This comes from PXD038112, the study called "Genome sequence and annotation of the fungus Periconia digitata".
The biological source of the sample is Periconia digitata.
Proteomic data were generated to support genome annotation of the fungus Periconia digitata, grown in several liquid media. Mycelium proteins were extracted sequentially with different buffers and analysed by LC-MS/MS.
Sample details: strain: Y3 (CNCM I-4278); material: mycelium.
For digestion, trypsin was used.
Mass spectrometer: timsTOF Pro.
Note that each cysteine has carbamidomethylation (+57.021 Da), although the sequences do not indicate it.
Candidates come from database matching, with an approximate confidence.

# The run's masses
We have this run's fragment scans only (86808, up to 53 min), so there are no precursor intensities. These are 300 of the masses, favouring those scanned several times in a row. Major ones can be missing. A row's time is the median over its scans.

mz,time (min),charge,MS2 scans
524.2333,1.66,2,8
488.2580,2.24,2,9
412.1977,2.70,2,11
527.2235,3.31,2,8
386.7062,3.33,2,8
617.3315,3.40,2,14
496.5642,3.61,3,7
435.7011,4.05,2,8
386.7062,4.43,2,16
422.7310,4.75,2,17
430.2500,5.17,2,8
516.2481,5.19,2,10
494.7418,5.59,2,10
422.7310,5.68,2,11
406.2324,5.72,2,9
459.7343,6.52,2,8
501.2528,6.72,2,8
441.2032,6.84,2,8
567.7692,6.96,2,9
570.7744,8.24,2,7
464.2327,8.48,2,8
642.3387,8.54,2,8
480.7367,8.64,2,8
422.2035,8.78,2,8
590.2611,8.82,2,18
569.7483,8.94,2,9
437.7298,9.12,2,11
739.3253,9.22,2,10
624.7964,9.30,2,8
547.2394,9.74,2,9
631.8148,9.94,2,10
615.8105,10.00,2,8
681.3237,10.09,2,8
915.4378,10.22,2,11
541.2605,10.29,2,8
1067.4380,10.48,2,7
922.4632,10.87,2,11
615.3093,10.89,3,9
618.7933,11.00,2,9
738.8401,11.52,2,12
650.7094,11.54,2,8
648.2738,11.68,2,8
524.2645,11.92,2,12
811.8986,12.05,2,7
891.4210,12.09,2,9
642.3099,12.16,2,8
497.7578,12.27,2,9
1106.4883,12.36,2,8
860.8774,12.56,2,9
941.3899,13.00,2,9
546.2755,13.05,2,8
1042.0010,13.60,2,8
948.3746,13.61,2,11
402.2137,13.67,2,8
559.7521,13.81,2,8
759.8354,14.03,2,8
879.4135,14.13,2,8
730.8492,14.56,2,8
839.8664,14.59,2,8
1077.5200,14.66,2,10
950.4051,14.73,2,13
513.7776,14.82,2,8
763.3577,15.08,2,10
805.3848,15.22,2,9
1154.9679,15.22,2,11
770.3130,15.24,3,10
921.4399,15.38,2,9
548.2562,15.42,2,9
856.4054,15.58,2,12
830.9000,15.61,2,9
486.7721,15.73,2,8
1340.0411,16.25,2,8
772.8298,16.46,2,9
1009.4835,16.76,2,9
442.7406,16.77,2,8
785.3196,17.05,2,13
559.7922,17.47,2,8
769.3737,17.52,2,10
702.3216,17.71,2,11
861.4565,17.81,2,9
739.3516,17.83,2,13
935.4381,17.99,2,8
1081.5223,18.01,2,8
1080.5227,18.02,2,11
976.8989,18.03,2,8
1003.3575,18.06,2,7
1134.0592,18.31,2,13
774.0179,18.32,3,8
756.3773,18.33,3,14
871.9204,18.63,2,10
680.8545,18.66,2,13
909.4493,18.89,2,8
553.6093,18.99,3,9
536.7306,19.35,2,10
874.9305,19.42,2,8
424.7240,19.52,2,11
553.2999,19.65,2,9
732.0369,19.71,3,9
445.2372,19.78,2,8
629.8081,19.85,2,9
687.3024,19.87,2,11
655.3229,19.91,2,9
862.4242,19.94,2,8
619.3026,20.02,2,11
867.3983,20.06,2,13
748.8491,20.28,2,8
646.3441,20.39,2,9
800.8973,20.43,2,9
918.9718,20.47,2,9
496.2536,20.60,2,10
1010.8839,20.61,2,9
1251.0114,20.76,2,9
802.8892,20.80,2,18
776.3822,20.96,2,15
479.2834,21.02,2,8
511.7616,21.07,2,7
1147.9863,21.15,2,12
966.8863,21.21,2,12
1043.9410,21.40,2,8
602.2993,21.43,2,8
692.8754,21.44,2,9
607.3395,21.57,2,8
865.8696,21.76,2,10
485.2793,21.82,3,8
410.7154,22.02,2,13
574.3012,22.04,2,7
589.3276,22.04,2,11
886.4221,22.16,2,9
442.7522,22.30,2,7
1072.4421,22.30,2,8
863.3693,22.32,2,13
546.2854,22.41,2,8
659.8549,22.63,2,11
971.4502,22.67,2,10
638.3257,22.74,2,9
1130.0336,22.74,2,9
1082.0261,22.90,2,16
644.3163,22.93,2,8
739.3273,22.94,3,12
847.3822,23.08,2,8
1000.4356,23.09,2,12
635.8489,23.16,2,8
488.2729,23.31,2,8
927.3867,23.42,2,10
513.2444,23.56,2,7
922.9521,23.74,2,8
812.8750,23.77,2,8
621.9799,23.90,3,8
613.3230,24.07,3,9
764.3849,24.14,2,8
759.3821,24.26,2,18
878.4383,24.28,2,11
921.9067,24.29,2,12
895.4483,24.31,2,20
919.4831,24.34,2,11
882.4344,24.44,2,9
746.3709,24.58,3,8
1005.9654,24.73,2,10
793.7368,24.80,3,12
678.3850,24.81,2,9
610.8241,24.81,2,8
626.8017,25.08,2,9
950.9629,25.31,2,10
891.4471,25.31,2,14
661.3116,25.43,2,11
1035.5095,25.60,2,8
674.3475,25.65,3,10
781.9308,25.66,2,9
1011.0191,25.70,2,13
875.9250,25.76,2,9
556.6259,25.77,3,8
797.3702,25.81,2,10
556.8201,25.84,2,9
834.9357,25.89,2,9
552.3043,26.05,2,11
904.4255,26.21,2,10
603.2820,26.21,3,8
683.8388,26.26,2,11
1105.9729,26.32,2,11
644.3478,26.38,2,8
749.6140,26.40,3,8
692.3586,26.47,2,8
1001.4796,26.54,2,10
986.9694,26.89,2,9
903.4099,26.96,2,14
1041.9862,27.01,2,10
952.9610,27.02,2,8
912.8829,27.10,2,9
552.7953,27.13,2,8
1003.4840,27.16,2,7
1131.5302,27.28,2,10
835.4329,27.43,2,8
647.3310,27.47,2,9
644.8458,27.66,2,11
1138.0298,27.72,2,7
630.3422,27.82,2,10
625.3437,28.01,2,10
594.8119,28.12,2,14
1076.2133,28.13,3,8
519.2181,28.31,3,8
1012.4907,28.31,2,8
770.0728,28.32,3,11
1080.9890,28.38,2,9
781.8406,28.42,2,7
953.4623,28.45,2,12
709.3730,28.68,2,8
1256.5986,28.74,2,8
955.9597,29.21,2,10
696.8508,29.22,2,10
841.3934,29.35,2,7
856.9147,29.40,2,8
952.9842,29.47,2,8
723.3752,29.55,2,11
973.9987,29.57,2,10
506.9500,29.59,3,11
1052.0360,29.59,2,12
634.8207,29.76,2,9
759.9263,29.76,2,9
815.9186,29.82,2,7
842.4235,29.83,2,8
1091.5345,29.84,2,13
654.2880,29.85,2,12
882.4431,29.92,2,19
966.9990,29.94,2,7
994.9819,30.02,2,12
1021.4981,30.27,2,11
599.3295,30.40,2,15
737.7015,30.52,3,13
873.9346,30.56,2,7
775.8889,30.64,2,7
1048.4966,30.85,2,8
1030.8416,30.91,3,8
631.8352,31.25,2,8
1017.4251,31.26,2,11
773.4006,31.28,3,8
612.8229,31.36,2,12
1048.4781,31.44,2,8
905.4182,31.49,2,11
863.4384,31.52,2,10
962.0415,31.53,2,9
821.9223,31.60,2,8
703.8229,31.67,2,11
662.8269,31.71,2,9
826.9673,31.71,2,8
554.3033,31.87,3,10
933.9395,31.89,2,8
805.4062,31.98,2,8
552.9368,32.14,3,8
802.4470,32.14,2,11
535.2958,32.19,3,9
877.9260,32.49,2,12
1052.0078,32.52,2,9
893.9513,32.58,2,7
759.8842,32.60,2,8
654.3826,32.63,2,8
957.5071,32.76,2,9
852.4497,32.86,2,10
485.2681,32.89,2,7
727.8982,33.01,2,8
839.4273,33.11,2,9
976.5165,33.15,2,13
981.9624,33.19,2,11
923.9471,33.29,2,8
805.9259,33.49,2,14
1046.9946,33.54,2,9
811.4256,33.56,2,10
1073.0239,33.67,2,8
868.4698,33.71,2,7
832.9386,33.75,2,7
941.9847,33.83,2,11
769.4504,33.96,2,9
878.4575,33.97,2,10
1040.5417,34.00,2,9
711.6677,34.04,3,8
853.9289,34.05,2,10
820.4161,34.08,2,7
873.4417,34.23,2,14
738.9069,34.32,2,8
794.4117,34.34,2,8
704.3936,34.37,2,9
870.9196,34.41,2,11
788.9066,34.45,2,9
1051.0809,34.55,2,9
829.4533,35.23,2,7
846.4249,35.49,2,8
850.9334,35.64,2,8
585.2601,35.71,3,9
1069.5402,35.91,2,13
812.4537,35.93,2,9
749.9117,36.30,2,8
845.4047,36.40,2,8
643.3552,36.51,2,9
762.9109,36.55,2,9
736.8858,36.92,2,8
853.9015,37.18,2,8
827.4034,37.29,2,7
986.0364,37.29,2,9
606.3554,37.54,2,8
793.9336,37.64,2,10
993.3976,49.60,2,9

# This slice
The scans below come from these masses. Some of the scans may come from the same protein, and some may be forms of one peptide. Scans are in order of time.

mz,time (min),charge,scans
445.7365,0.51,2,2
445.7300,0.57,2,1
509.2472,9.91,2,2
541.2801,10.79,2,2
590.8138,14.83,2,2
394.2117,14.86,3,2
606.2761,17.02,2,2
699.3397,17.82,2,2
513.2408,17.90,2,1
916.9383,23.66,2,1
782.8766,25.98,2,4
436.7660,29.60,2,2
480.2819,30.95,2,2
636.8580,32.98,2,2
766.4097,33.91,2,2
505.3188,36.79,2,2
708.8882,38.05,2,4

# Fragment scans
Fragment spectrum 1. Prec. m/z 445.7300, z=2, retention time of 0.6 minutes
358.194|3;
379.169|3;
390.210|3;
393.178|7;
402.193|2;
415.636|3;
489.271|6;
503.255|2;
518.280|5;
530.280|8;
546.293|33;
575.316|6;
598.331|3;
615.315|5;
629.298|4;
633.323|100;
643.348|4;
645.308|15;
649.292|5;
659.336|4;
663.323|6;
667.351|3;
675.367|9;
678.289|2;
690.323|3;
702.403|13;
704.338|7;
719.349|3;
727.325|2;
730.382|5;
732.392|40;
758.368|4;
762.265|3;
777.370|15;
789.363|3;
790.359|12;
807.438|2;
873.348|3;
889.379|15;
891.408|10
Peptide call: SAVSGVQSR (confidence 99%)
Peak annotations: [(633.323, "y6"), (732.392, "y7"), (546.293, "y5"), (489.271, "y4"), (615.315, "y6-H2O"), (402.193, "b5")]

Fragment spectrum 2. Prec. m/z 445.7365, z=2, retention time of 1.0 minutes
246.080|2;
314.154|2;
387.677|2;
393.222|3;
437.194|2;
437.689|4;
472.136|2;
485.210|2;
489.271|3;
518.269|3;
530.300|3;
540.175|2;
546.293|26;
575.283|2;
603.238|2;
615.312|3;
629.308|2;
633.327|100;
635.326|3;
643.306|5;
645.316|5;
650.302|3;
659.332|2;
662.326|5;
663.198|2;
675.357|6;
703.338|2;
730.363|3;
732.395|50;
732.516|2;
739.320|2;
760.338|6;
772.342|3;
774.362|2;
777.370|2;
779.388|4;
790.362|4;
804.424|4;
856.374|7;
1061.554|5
Same precursor as scan 1 and at about the same time. The peaks in common include scan 1's y4, y5, y6 and y7.
Peptide call: SAVSGVQSR (confidence 95%)
Peak annotations: [(633.327, "y6"), (732.395, "y7"), (546.293, "y5"), (393.222, "y8-H2O++"), (489.271, "y4"), (615.312, "y6-H2O")]

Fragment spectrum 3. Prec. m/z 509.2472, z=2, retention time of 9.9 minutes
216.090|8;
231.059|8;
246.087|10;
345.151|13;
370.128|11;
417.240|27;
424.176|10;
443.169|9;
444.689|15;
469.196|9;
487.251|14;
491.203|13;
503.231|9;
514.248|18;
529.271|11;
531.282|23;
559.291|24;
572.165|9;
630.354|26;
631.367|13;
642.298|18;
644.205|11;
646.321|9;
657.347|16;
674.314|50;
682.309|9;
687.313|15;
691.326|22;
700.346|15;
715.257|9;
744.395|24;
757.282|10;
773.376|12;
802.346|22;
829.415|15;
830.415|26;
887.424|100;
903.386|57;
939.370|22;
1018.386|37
Peptide call: EGSNVNLER (confidence 85%) or other (confidence 15%)
Peak annotations: [(417.240, "y3"), (630.354, "y5"), (744.395, "y6"), (531.282, "y4"), (469.196, "b5-H2O")]

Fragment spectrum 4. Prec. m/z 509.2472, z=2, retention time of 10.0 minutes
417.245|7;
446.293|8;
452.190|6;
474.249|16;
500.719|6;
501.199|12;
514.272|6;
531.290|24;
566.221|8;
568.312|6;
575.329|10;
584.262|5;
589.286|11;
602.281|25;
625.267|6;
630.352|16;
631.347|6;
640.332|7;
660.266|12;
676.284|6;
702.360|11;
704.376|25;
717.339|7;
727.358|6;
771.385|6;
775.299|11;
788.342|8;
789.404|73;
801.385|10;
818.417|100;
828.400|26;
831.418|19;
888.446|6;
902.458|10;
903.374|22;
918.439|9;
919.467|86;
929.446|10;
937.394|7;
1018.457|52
The same precursor as scan 3 and at about the same time. Recurring here: that scan's y3, y4 and y5.
Peptide call: EGSNVNLER (confidence 90%)
Peak annotations: [(531.290, "y4"), (831.418, "y7"), (630.352, "y5"), (417.245, "y3"), (888.446, "y8"), (514.272, "y4-NH3"), (727.358, "y6-NH3")]

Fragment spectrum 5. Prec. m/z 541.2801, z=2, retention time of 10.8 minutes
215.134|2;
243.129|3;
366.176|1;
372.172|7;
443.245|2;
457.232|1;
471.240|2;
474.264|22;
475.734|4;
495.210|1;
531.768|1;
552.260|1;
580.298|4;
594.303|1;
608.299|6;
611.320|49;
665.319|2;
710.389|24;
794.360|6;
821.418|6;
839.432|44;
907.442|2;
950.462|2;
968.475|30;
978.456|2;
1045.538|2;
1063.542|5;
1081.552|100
Peptide call: LEEVHGELR (confidence 99%)
Peak annotations: [(1081.552, "precursor"), (611.320, "y5"), (839.432, "y7"), (968.475, "y8"), (710.389, "y6"), (474.264, "y4"), (372.172, "b3"), (608.299, "b5"), (821.418, "y7-H2O"), (794.360, "b7"), (475.734, "y8-H2O++"), (243.129, "b2"), (665.319, "b6"), (215.134, "a2"), (950.462, "y8-H2O"), (471.240, "b4"), (443.245, "a4"), (907.442, "b8"), (366.176, "EVH internal"), (457.232, "y4-NH3")]

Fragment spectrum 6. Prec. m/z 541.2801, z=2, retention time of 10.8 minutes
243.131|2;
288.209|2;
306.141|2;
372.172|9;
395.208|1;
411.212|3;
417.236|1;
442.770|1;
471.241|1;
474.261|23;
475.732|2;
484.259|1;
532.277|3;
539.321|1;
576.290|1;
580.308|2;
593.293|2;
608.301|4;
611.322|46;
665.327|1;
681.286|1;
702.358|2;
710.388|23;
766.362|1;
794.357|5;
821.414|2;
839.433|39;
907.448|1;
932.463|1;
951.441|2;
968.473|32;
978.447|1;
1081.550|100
The same precursor as scan 5 and at about the same time. Recurring here: scan 5's b6, b7, b8, y4, y5, y6, y7 and y8.
Peptide call: LEEVHGELR (confidence 99%)
Peak annotations: [(1081.550, "precursor"), (611.322, "y5"), (839.433, "y7"), (968.473, "y8"), (474.261, "y4"), (710.388, "y6"), (372.172, "b3"), (794.357, "b7"), (608.301, "b5"), (411.212, "y7-H2O++"), (532.277, "precursor-H2O++"), (475.732, "y8-H2O++"), (243.131, "b2"), (821.414, "y7-H2O"), (580.308, "a5"), (951.441, "y8-NH3"), (665.327, "b6"), (766.362, "a7"), (417.236, "y3"), (471.241, "b4"), (907.448, "b8")]

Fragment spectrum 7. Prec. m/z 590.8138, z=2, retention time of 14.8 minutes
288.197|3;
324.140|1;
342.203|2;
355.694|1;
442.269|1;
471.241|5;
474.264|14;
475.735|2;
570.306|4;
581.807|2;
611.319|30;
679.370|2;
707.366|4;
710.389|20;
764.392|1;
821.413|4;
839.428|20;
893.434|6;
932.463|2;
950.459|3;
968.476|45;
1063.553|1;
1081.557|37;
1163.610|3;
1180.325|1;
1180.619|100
Relative to scan 5, this peptide measures about 99.07 Da heavier. Shared peaks include scan 5's y4, y5, y6, y7 and y8. Shifted by that mass: that scan's b2 to 342.203 (b3 here), b3 to 471.241 (b4 here), b4 to 570.306 (b5 here), b5 to 707.366 (b6 here), b6 to 764.392 (b7 here).
Peptide call: VLEEVHGELR (confidence 99%)
Peak annotations: [(1180.619, "precursor"), (968.476, "y8"), (1081.557, "y9"), (611.319, "y5"), (710.389, "y6"), (839.428, "y7"), (474.264, "y4"), (893.434, "b8"), (471.241, "b4"), (570.306, "b5"), (707.366, "b6"), (821.413, "y7-H2O"), (288.197, "y2"), (950.459, "y8-H2O"), (475.735, "y8-H2O++"), (679.370, "a6"), (342.203, "b3"), (581.807, "precursor-H2O++"), (355.694, "y6++"), (1063.553, "y9-H2O"), (764.392, "b7")]

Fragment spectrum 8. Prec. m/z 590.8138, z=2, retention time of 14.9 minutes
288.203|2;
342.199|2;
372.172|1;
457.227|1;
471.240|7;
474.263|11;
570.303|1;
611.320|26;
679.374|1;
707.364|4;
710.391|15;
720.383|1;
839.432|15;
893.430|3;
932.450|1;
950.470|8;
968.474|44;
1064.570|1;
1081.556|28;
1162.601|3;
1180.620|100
Same precursor as scan 7 and at about the same time. Shared peaks include scan 7's b8, y2, y4, y5, y6, y7, y8 and y9.
Peptide call: VLEEVHGELR (confidence 99%)
Peak annotations: [(1180.620, "precursor"), (968.474, "y8"), (1081.556, "y9"), (611.320, "y5"), (839.432, "y7"), (710.391, "y6"), (474.263, "y4"), (950.470, "y8-H2O"), (471.240, "b4"), (707.364, "b6"), (893.430, "b8"), (342.199, "b3"), (288.203, "y2"), (570.303, "b5"), (679.374, "a6"), (372.172, "LEE internal")]

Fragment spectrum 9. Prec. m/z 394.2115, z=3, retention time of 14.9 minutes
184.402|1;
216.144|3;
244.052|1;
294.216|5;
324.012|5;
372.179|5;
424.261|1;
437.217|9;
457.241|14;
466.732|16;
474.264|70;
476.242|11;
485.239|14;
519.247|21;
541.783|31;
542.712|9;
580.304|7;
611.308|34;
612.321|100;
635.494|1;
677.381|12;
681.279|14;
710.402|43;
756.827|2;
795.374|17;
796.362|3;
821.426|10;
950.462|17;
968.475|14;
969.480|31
Same neutral mass as scan 7, at another charge and at about the same time. The peaks in common include that scan's y4, y6 and y8.
Peptide call: VLEEVHGELR (confidence 90%)
Peak annotations: [(474.264, "y4"), (710.402, "y6"), (950.462, "y8-H2O"), (457.241, "y4-NH3"), (968.475, "y8"), (821.426, "y7-H2O"), (437.217, "HGEL internal"), (372.179, "LEE internal")]

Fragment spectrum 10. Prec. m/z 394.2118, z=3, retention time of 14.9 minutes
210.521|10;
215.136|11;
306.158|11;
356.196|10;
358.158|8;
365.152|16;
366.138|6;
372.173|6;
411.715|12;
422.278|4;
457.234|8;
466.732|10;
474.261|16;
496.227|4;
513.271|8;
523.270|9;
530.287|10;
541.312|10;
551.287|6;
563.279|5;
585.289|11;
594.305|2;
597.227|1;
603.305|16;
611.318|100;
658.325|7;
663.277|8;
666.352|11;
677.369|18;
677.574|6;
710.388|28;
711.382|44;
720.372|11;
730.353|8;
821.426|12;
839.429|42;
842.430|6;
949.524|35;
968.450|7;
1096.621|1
The same neutral mass as scan 7, in a different charge state and at about the same time. Recurring here: that scan's y4, y5, y6 and y7.
Peptide call: VLEEVHGELR (confidence 90%)
Peak annotations: [(611.318, "y5"), (839.429, "y7"), (710.388, "y6"), (474.261, "y4"), (821.426, "y7-H2O"), (411.715, "y7-NH3++"), (358.158, "EEV internal"), (457.234, "y4-NH3"), (594.305, "y5-NH3")]

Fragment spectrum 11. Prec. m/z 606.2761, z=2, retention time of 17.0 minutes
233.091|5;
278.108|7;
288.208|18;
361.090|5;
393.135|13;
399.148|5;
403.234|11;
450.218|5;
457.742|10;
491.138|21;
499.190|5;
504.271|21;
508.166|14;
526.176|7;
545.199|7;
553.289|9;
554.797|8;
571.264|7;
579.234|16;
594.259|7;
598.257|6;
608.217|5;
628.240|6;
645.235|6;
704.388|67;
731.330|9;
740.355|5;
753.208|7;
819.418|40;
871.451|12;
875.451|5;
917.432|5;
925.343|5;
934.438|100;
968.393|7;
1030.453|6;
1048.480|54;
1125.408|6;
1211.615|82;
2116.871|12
Peptide call: YNDDVTTDIR (confidence 99%)
Peak annotations: [(934.438, "y8"), (704.388, "y6"), (1048.480, "y9"), (819.418, "y7"), (504.271, "y4"), (491.138, "b4-NH3"), (288.208, "y2"), (508.166, "b4"), (393.135, "b3"), (403.234, "y3"), (278.108, "b2"), (1030.453, "y9-H2O"), (917.432, "y8-NH3")]

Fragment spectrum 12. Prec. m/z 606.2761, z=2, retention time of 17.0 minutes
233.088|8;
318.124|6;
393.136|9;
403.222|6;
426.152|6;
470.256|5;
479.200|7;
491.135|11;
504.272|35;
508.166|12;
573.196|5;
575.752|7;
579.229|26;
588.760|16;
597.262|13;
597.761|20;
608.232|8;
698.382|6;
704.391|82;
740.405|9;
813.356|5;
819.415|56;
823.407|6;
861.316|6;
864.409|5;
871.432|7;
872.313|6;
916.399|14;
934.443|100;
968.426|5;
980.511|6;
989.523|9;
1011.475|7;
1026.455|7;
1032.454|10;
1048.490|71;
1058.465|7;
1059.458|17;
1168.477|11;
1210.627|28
Same precursor as scan 11 and at about the same time. Shared peaks include scan 11's b3, b4, y4, y6, y7, y8 and y9.
Peptide call: YNDDVTTDIR (confidence 99%)
Peak annotations: [(934.443, "y8"), (704.391, "y6"), (1048.490, "y9"), (819.415, "y7"), (504.272, "y4"), (597.761, "precursor-NH3++"), (597.262, "precursor-H2O++"), (508.166, "b4"), (491.135, "b4-NH3"), (393.136, "b3"), (403.222, "y3")]

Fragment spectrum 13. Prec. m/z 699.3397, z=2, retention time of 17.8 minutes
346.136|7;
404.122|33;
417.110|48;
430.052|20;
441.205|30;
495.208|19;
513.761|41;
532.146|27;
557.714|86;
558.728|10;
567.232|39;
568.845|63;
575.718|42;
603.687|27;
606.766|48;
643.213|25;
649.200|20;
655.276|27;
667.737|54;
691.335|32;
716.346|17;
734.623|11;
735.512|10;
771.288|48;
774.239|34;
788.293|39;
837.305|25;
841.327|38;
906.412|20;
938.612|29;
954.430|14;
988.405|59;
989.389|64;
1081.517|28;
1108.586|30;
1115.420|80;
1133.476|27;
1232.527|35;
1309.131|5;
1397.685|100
Peptide call: none found

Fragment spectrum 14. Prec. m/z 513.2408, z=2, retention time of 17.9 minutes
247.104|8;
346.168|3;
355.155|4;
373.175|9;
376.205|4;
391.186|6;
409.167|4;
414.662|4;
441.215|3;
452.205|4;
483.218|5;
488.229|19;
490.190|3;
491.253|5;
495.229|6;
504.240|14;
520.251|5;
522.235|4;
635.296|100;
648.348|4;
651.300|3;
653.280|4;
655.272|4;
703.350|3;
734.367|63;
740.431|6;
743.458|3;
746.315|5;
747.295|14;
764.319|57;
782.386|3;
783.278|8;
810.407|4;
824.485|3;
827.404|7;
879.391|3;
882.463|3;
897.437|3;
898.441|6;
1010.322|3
Peptide call: QYVFEDPK (confidence 75%) or other (confidence 25%)
Peak annotations: [(635.296, "y5"), (734.367, "y6"), (764.319, "b6-H2O"), (488.229, "y4"), (504.240, "precursor-H2O++"), (520.251, "b4-H2O"), (879.391, "b7"), (897.437, "y7")]

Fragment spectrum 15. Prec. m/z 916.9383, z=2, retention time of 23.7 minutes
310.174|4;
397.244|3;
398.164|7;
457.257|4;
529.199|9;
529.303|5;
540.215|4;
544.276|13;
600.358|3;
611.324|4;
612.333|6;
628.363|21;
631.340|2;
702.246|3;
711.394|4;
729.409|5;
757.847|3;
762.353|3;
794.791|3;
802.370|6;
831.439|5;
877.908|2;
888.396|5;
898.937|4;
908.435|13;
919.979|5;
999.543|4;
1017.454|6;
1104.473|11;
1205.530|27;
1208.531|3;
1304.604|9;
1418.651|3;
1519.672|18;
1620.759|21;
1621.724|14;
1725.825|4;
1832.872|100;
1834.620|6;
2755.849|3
Peptide call: VITTNVTSEQSESFYK (confidence 99%)
Peak annotations: [(1205.530, "y10"), (628.363, "b6"), (1620.759, "y14"), (1519.672, "y13"), (908.435, "precursor-NH3++"), (544.276, "y4"), (1104.473, "y9"), (1304.604, "y11"), (802.370, "y14-NH3++"), (1017.454, "y8"), (529.303, "b5"), (888.396, "y7"), (729.409, "b7"), (711.394, "b7-H2O"), (310.174, "y2"), (397.244, "b4-H2O"), (1418.651, "y12")]

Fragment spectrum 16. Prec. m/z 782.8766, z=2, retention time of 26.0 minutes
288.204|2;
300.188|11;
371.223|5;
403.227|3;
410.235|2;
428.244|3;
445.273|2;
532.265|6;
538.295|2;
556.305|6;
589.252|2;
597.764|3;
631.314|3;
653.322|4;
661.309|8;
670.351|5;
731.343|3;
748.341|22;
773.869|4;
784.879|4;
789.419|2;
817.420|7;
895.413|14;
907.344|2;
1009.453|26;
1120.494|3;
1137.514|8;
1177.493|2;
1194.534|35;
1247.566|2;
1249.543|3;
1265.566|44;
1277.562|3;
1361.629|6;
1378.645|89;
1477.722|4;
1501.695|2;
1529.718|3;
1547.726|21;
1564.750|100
Peptide call: SVLAGQNFSEEDIR (confidence 99%)
Peak annotations: [(1564.750, "precursor"), (1378.645, "y12"), (1265.566, "y11"), (1194.534, "y10"), (1009.453, "y8"), (748.341, "y6"), (895.413, "y7"), (300.188, "b3"), (661.309, "y5"), (1137.514, "y9"), (817.420, "b8"), (556.305, "b6"), (1361.629, "y12-NH3"), (532.265, "y4"), (670.351, "b7"), (371.223, "b4"), (773.869, "precursor-H2O++"), (653.322, "b7-NH3"), (1477.722, "y13"), (1277.562, "b12"), (1120.494, "y9-NH3"), (403.227, "y3"), (428.244, "b5"), (597.764, "y10++"), (589.252, "y10-NH3++"), (538.295, "b6-H2O"), (288.204, "y2"), (1177.493, "y10-NH3"), (1247.566, "y11-H2O"), (410.235, "b5-H2O"), (789.419, "a8")]

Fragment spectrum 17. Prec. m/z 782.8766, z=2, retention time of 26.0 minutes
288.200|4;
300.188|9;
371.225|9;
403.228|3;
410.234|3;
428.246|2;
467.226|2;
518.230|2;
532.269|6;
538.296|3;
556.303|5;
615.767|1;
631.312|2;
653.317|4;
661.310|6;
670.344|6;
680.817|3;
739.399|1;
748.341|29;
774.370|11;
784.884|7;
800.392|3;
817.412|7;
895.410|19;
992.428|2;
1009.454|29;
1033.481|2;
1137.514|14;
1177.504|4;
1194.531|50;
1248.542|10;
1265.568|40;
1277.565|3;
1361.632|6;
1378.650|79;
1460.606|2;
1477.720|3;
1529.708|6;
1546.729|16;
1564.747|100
The same precursor as scan 16 and at about the same time. Recurring here: that scan's y6, y7, y8, y9, y10, y11, y12 and y13.
Peptide call: SVLAGQNFSEEDIR (confidence 99%)
Peak annotations: [(1564.747, "precursor"), (1378.650, "y12"), (1194.531, "y10"), (1265.568, "y11"), (748.341, "y6"), (1009.454, "y8"), (895.410, "y7"), (1137.514, "y9"), (774.370, "precursor-NH3++"), (1248.542, "y11-NH3"), (371.225, "b4"), (300.188, "b3"), (817.412, "b8"), (670.344, "b7"), (661.310, "y5"), (1361.632, "y12-NH3"), (532.269, "y4"), (556.303, "b6"), (288.200, "y2"), (1177.504, "y10-NH3"), (653.317, "b7-NH3"), (800.392, "b8-NH3"), (1477.720, "y13"), (538.296, "b6-H2O"), (403.228, "y3"), (410.234, "b5-H2O"), (680.817, "y12-H2O++"), (1277.565, "b12"), (428.246, "b5"), (1033.481, "b10"), (992.428, "y8-NH3")]

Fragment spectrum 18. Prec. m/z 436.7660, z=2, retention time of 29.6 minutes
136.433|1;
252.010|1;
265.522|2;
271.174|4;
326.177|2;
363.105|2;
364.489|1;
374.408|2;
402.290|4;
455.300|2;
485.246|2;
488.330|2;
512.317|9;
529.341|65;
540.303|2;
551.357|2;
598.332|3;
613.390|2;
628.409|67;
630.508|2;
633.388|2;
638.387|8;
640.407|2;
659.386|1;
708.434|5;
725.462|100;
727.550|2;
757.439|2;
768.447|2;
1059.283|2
Peptide call: FPVQLLR (confidence 95%)
Peak annotations: [(725.462, "y6"), (628.409, "y5"), (529.341, "y4"), (512.317, "y4-NH3"), (708.434, "y6-NH3"), (271.174, "y2-NH3"), (551.357, "PVQLL internal")]

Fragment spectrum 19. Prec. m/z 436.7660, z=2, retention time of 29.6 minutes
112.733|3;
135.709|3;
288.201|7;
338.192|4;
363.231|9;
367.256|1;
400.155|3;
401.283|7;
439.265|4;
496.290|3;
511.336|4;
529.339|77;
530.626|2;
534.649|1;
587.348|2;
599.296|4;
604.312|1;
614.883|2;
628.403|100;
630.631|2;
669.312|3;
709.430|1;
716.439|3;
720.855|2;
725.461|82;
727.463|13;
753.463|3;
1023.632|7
Same precursor as scan 18 and at about the same time. The peaks in common include scan 18's y4, y5 and y6.
Peptide call: FPVQLLR (confidence 99%)
Peak annotations: [(628.403, "y5"), (725.461, "y6"), (529.339, "y4"), (363.231, "y6++"), (288.201, "y2"), (401.283, "y3")]

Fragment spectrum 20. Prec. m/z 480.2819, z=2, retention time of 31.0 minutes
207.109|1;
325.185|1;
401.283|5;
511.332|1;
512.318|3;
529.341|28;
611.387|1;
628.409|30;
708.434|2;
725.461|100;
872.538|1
Against scan 18, the neutral mass is about 87.03 Da heavier. Recurring here: scan 18's y4, y5 and y6.
Peptide call: SFPVQLLR (confidence 99%)
Peak annotations: [(725.461, "y6"), (628.409, "y5"), (529.341, "y4"), (401.283, "y3"), (512.318, "y4-NH3"), (708.434, "y6-NH3"), (325.185, "PVQ internal"), (207.109, "a2"), (511.332, "y4-H2O"), (611.387, "y5-NH3")]

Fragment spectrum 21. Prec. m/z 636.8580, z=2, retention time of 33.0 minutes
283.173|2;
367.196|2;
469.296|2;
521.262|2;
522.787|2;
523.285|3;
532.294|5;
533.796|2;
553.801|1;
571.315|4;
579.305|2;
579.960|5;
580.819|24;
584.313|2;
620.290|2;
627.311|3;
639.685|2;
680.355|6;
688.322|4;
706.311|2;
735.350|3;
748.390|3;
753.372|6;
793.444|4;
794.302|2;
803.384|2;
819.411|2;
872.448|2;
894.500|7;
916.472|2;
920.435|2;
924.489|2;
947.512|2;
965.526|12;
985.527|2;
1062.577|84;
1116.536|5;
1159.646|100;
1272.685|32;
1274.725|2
Peptide call: LPPATLTGDFLK (confidence 99%)
Peak annotations: [(1159.646, "y11"), (1062.577, "y10"), (965.526, "y9"), (894.500, "y8"), (680.355, "y6"), (793.444, "y7"), (571.315, "y11-H2O++"), (523.285, "y10-NH3++"), (947.512, "y9-H2O"), (367.196, "PPAT internal"), (579.305, "y5"), (522.787, "y10-H2O++")]

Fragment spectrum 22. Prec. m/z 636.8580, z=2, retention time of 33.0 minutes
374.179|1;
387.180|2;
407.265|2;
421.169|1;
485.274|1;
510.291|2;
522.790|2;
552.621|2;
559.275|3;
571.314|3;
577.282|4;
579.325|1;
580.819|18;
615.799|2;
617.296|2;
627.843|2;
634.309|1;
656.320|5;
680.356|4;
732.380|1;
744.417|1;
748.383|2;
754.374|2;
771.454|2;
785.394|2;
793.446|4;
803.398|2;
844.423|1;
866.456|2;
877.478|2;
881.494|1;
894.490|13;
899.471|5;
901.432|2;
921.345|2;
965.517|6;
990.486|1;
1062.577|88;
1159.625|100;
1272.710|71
The same precursor as scan 21 and at about the same time. The peaks in common include scan 21's y6, y7, y8, y9, y10 and y11.
Peptide call: LPPATLTGDFLK (confidence 99%)
Peak annotations: [(1159.625, "y11"), (1062.577, "y10"), (1272.710, "precursor"), (894.490, "y8"), (965.517, "y9"), (793.446, "y7"), (680.356, "y6"), (571.314, "y11-H2O++"), (877.478, "y8-NH3"), (522.790, "y10-H2O++"), (407.265, "y3"), (866.456, "b9"), (627.843, "precursor-H2O++"), (421.169, "TGDF internal")]

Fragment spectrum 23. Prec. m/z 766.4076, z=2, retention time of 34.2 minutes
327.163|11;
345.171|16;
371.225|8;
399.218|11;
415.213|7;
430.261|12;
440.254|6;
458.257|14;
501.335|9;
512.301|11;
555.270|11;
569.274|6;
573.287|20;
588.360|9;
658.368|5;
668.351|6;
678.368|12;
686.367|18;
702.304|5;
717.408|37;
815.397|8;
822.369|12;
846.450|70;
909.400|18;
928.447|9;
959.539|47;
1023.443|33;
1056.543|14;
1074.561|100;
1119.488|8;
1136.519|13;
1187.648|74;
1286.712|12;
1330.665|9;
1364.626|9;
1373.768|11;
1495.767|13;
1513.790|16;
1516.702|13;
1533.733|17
Peptide call: unidentified

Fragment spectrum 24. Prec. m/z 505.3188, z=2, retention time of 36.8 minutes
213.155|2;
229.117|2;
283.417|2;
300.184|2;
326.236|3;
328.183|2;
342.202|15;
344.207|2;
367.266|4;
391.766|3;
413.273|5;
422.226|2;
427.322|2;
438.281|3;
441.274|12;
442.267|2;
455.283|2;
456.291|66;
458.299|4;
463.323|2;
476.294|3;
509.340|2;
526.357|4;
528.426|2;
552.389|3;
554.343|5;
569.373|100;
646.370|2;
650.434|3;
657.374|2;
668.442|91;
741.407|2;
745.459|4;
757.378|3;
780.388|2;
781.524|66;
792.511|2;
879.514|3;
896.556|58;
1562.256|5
Peptide call: no confident match

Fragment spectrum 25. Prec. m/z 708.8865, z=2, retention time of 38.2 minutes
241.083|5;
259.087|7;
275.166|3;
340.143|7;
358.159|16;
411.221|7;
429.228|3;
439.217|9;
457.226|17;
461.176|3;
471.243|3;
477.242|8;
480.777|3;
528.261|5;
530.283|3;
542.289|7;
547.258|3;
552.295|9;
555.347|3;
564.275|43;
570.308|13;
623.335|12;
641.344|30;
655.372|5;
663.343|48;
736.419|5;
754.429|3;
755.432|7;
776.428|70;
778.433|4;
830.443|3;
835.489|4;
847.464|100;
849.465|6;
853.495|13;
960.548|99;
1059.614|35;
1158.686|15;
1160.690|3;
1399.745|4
Peptide call: EEVVLALVSAMQK (confidence 99%)
Peak annotations: [(847.464, "y8"), (960.548, "y9"), (776.428, "y7"), (663.343, "y6"), (564.275, "y5"), (1059.614, "y10"), (641.344, "b6"), (457.226, "b4"), (358.159, "b3"), (1158.686, "y11"), (853.495, "b8"), (570.308, "b5"), (623.335, "b6-H2O"), (439.217, "b4-H2O"), (552.295, "b5-H2O"), (477.242, "y4"), (259.087, "b2"), (736.419, "b7-H2O"), (241.083, "b2-H2O"), (835.489, "b8-H2O"), (754.429, "b7"), (429.228, "a4"), (830.443, "y8-NH3"), (275.166, "y2"), (480.777, "y9++")]

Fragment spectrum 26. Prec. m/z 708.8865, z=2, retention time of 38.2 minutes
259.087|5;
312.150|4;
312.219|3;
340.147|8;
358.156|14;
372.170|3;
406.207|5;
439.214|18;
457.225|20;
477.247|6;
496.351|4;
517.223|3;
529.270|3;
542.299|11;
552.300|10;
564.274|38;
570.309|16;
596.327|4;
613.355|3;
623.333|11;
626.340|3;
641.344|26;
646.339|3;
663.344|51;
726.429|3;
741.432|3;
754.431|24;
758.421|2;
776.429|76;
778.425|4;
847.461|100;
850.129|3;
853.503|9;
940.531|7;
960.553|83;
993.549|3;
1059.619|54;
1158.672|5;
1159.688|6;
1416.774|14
Same precursor as scan 25 and at about the same time. Recurring here: scan 25's y4, y5, y6, y7, y8, y9, y10 and y11.
Peptide call: EEVVLALVSAMQK (confidence 99%)
Peak annotations: [(847.461, "y8"), (960.553, "y9"), (776.429, "y7"), (1059.619, "y10"), (663.344, "y6"), (564.274, "y5"), (641.344, "b6"), (754.431, "b7"), (457.225, "b4"), (439.214, "b4-H2O"), (570.309, "b5"), (1416.774, "precursor"), (358.156, "b3"), (623.333, "b6-H2O"), (552.300, "b5-H2O"), (853.503, "b8"), (340.147, "b3-H2O"), (940.531, "b9"), (477.247, "y4"), (259.087, "b2"), (406.207, "y3"), (1158.672, "y11"), (613.355, "a6"), (993.549, "b10-H2O"), (726.429, "a7"), (758.421, "y7-H2O")]

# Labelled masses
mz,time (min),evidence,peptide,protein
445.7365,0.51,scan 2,SAVSGVQSR,Major facilitator superfamily (MFS) profile domain-containing protein (A0A9W4XIF9)
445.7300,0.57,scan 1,SAVSGVQSR,Major facilitator superfamily (MFS) profile domain-containing protein (A0A9W4XIF9)
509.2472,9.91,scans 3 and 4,EGSNVNLER,Riboflavin synthase (A0A9W4XQ72)
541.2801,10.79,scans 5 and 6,LEEVHGELR,Major facilitator superfamily (MFS) profile domain-containing protein (A0A9W4XIF9)
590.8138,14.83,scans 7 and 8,VLEEVHGELR,Major facilitator superfamily (MFS) profile domain-containing protein (A0A9W4XIF9)
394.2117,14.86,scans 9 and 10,VLEEVHGELR,Major facilitator superfamily (MFS) profile domain-containing protein (A0A9W4XIF9)
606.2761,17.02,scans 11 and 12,YNDDVTTDIR,non-specific serine/threonine protein kinase (A0A9W4XFW6)
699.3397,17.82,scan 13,not assigned,-
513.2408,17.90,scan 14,QYVFEDPK (uncertain),"non-specific serine/threonine protein kinase (A0A9W4XFW6), if the peptide is right"
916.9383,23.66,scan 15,VITTNVTSEQSESFYK,Ubiquitin-like 1-activating enzyme E1A (A0A9W4XUJ9)
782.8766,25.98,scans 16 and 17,SVLAGQNFSEEDIR,Major facilitator superfamily (MFS) profile domain-containing protein (A0A9W4XIF9)
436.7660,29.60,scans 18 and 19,FPVQLLR,Major facilitator superfamily (MFS) profile domain-containing protein (A0A9W4XIF9)
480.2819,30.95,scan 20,SFPVQLLR,Major facilitator superfamily (MFS) profile domain-containing protein (A0A9W4XIF9)
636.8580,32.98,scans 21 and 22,LPPATLTGDFLK,Ubiquitin-like 1-activating enzyme E1A (A0A9W4XUJ9)
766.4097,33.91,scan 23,not assigned,-
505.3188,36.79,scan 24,not assigned,-
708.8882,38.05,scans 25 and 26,EEVVLALVSAMQK,Major facilitator superfamily (MFS) profile domain-containing protein (A0A9W4XIF9)

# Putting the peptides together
- Scans 1, 2, 5, 6, 7, 8, 9, 10, 16, 17, 18, 19, 20, 25 and 26: 7 peptides of Major facilitator superfamily (MFS) profile domain-containing protein (PDIGIT_LOCUS2717, A0A9W4XIF9). These scans cover residues 304-311 and 477-522 of its 555 residues.
- Scans 15, 21 and 22: 2 peptides of Ubiquitin-like 1-activating enzyme E1A (PDIGIT_LOCUS6450, A0A9W4XUJ9). These scans cover residues 132-147 and 312-323 of its 404 residues.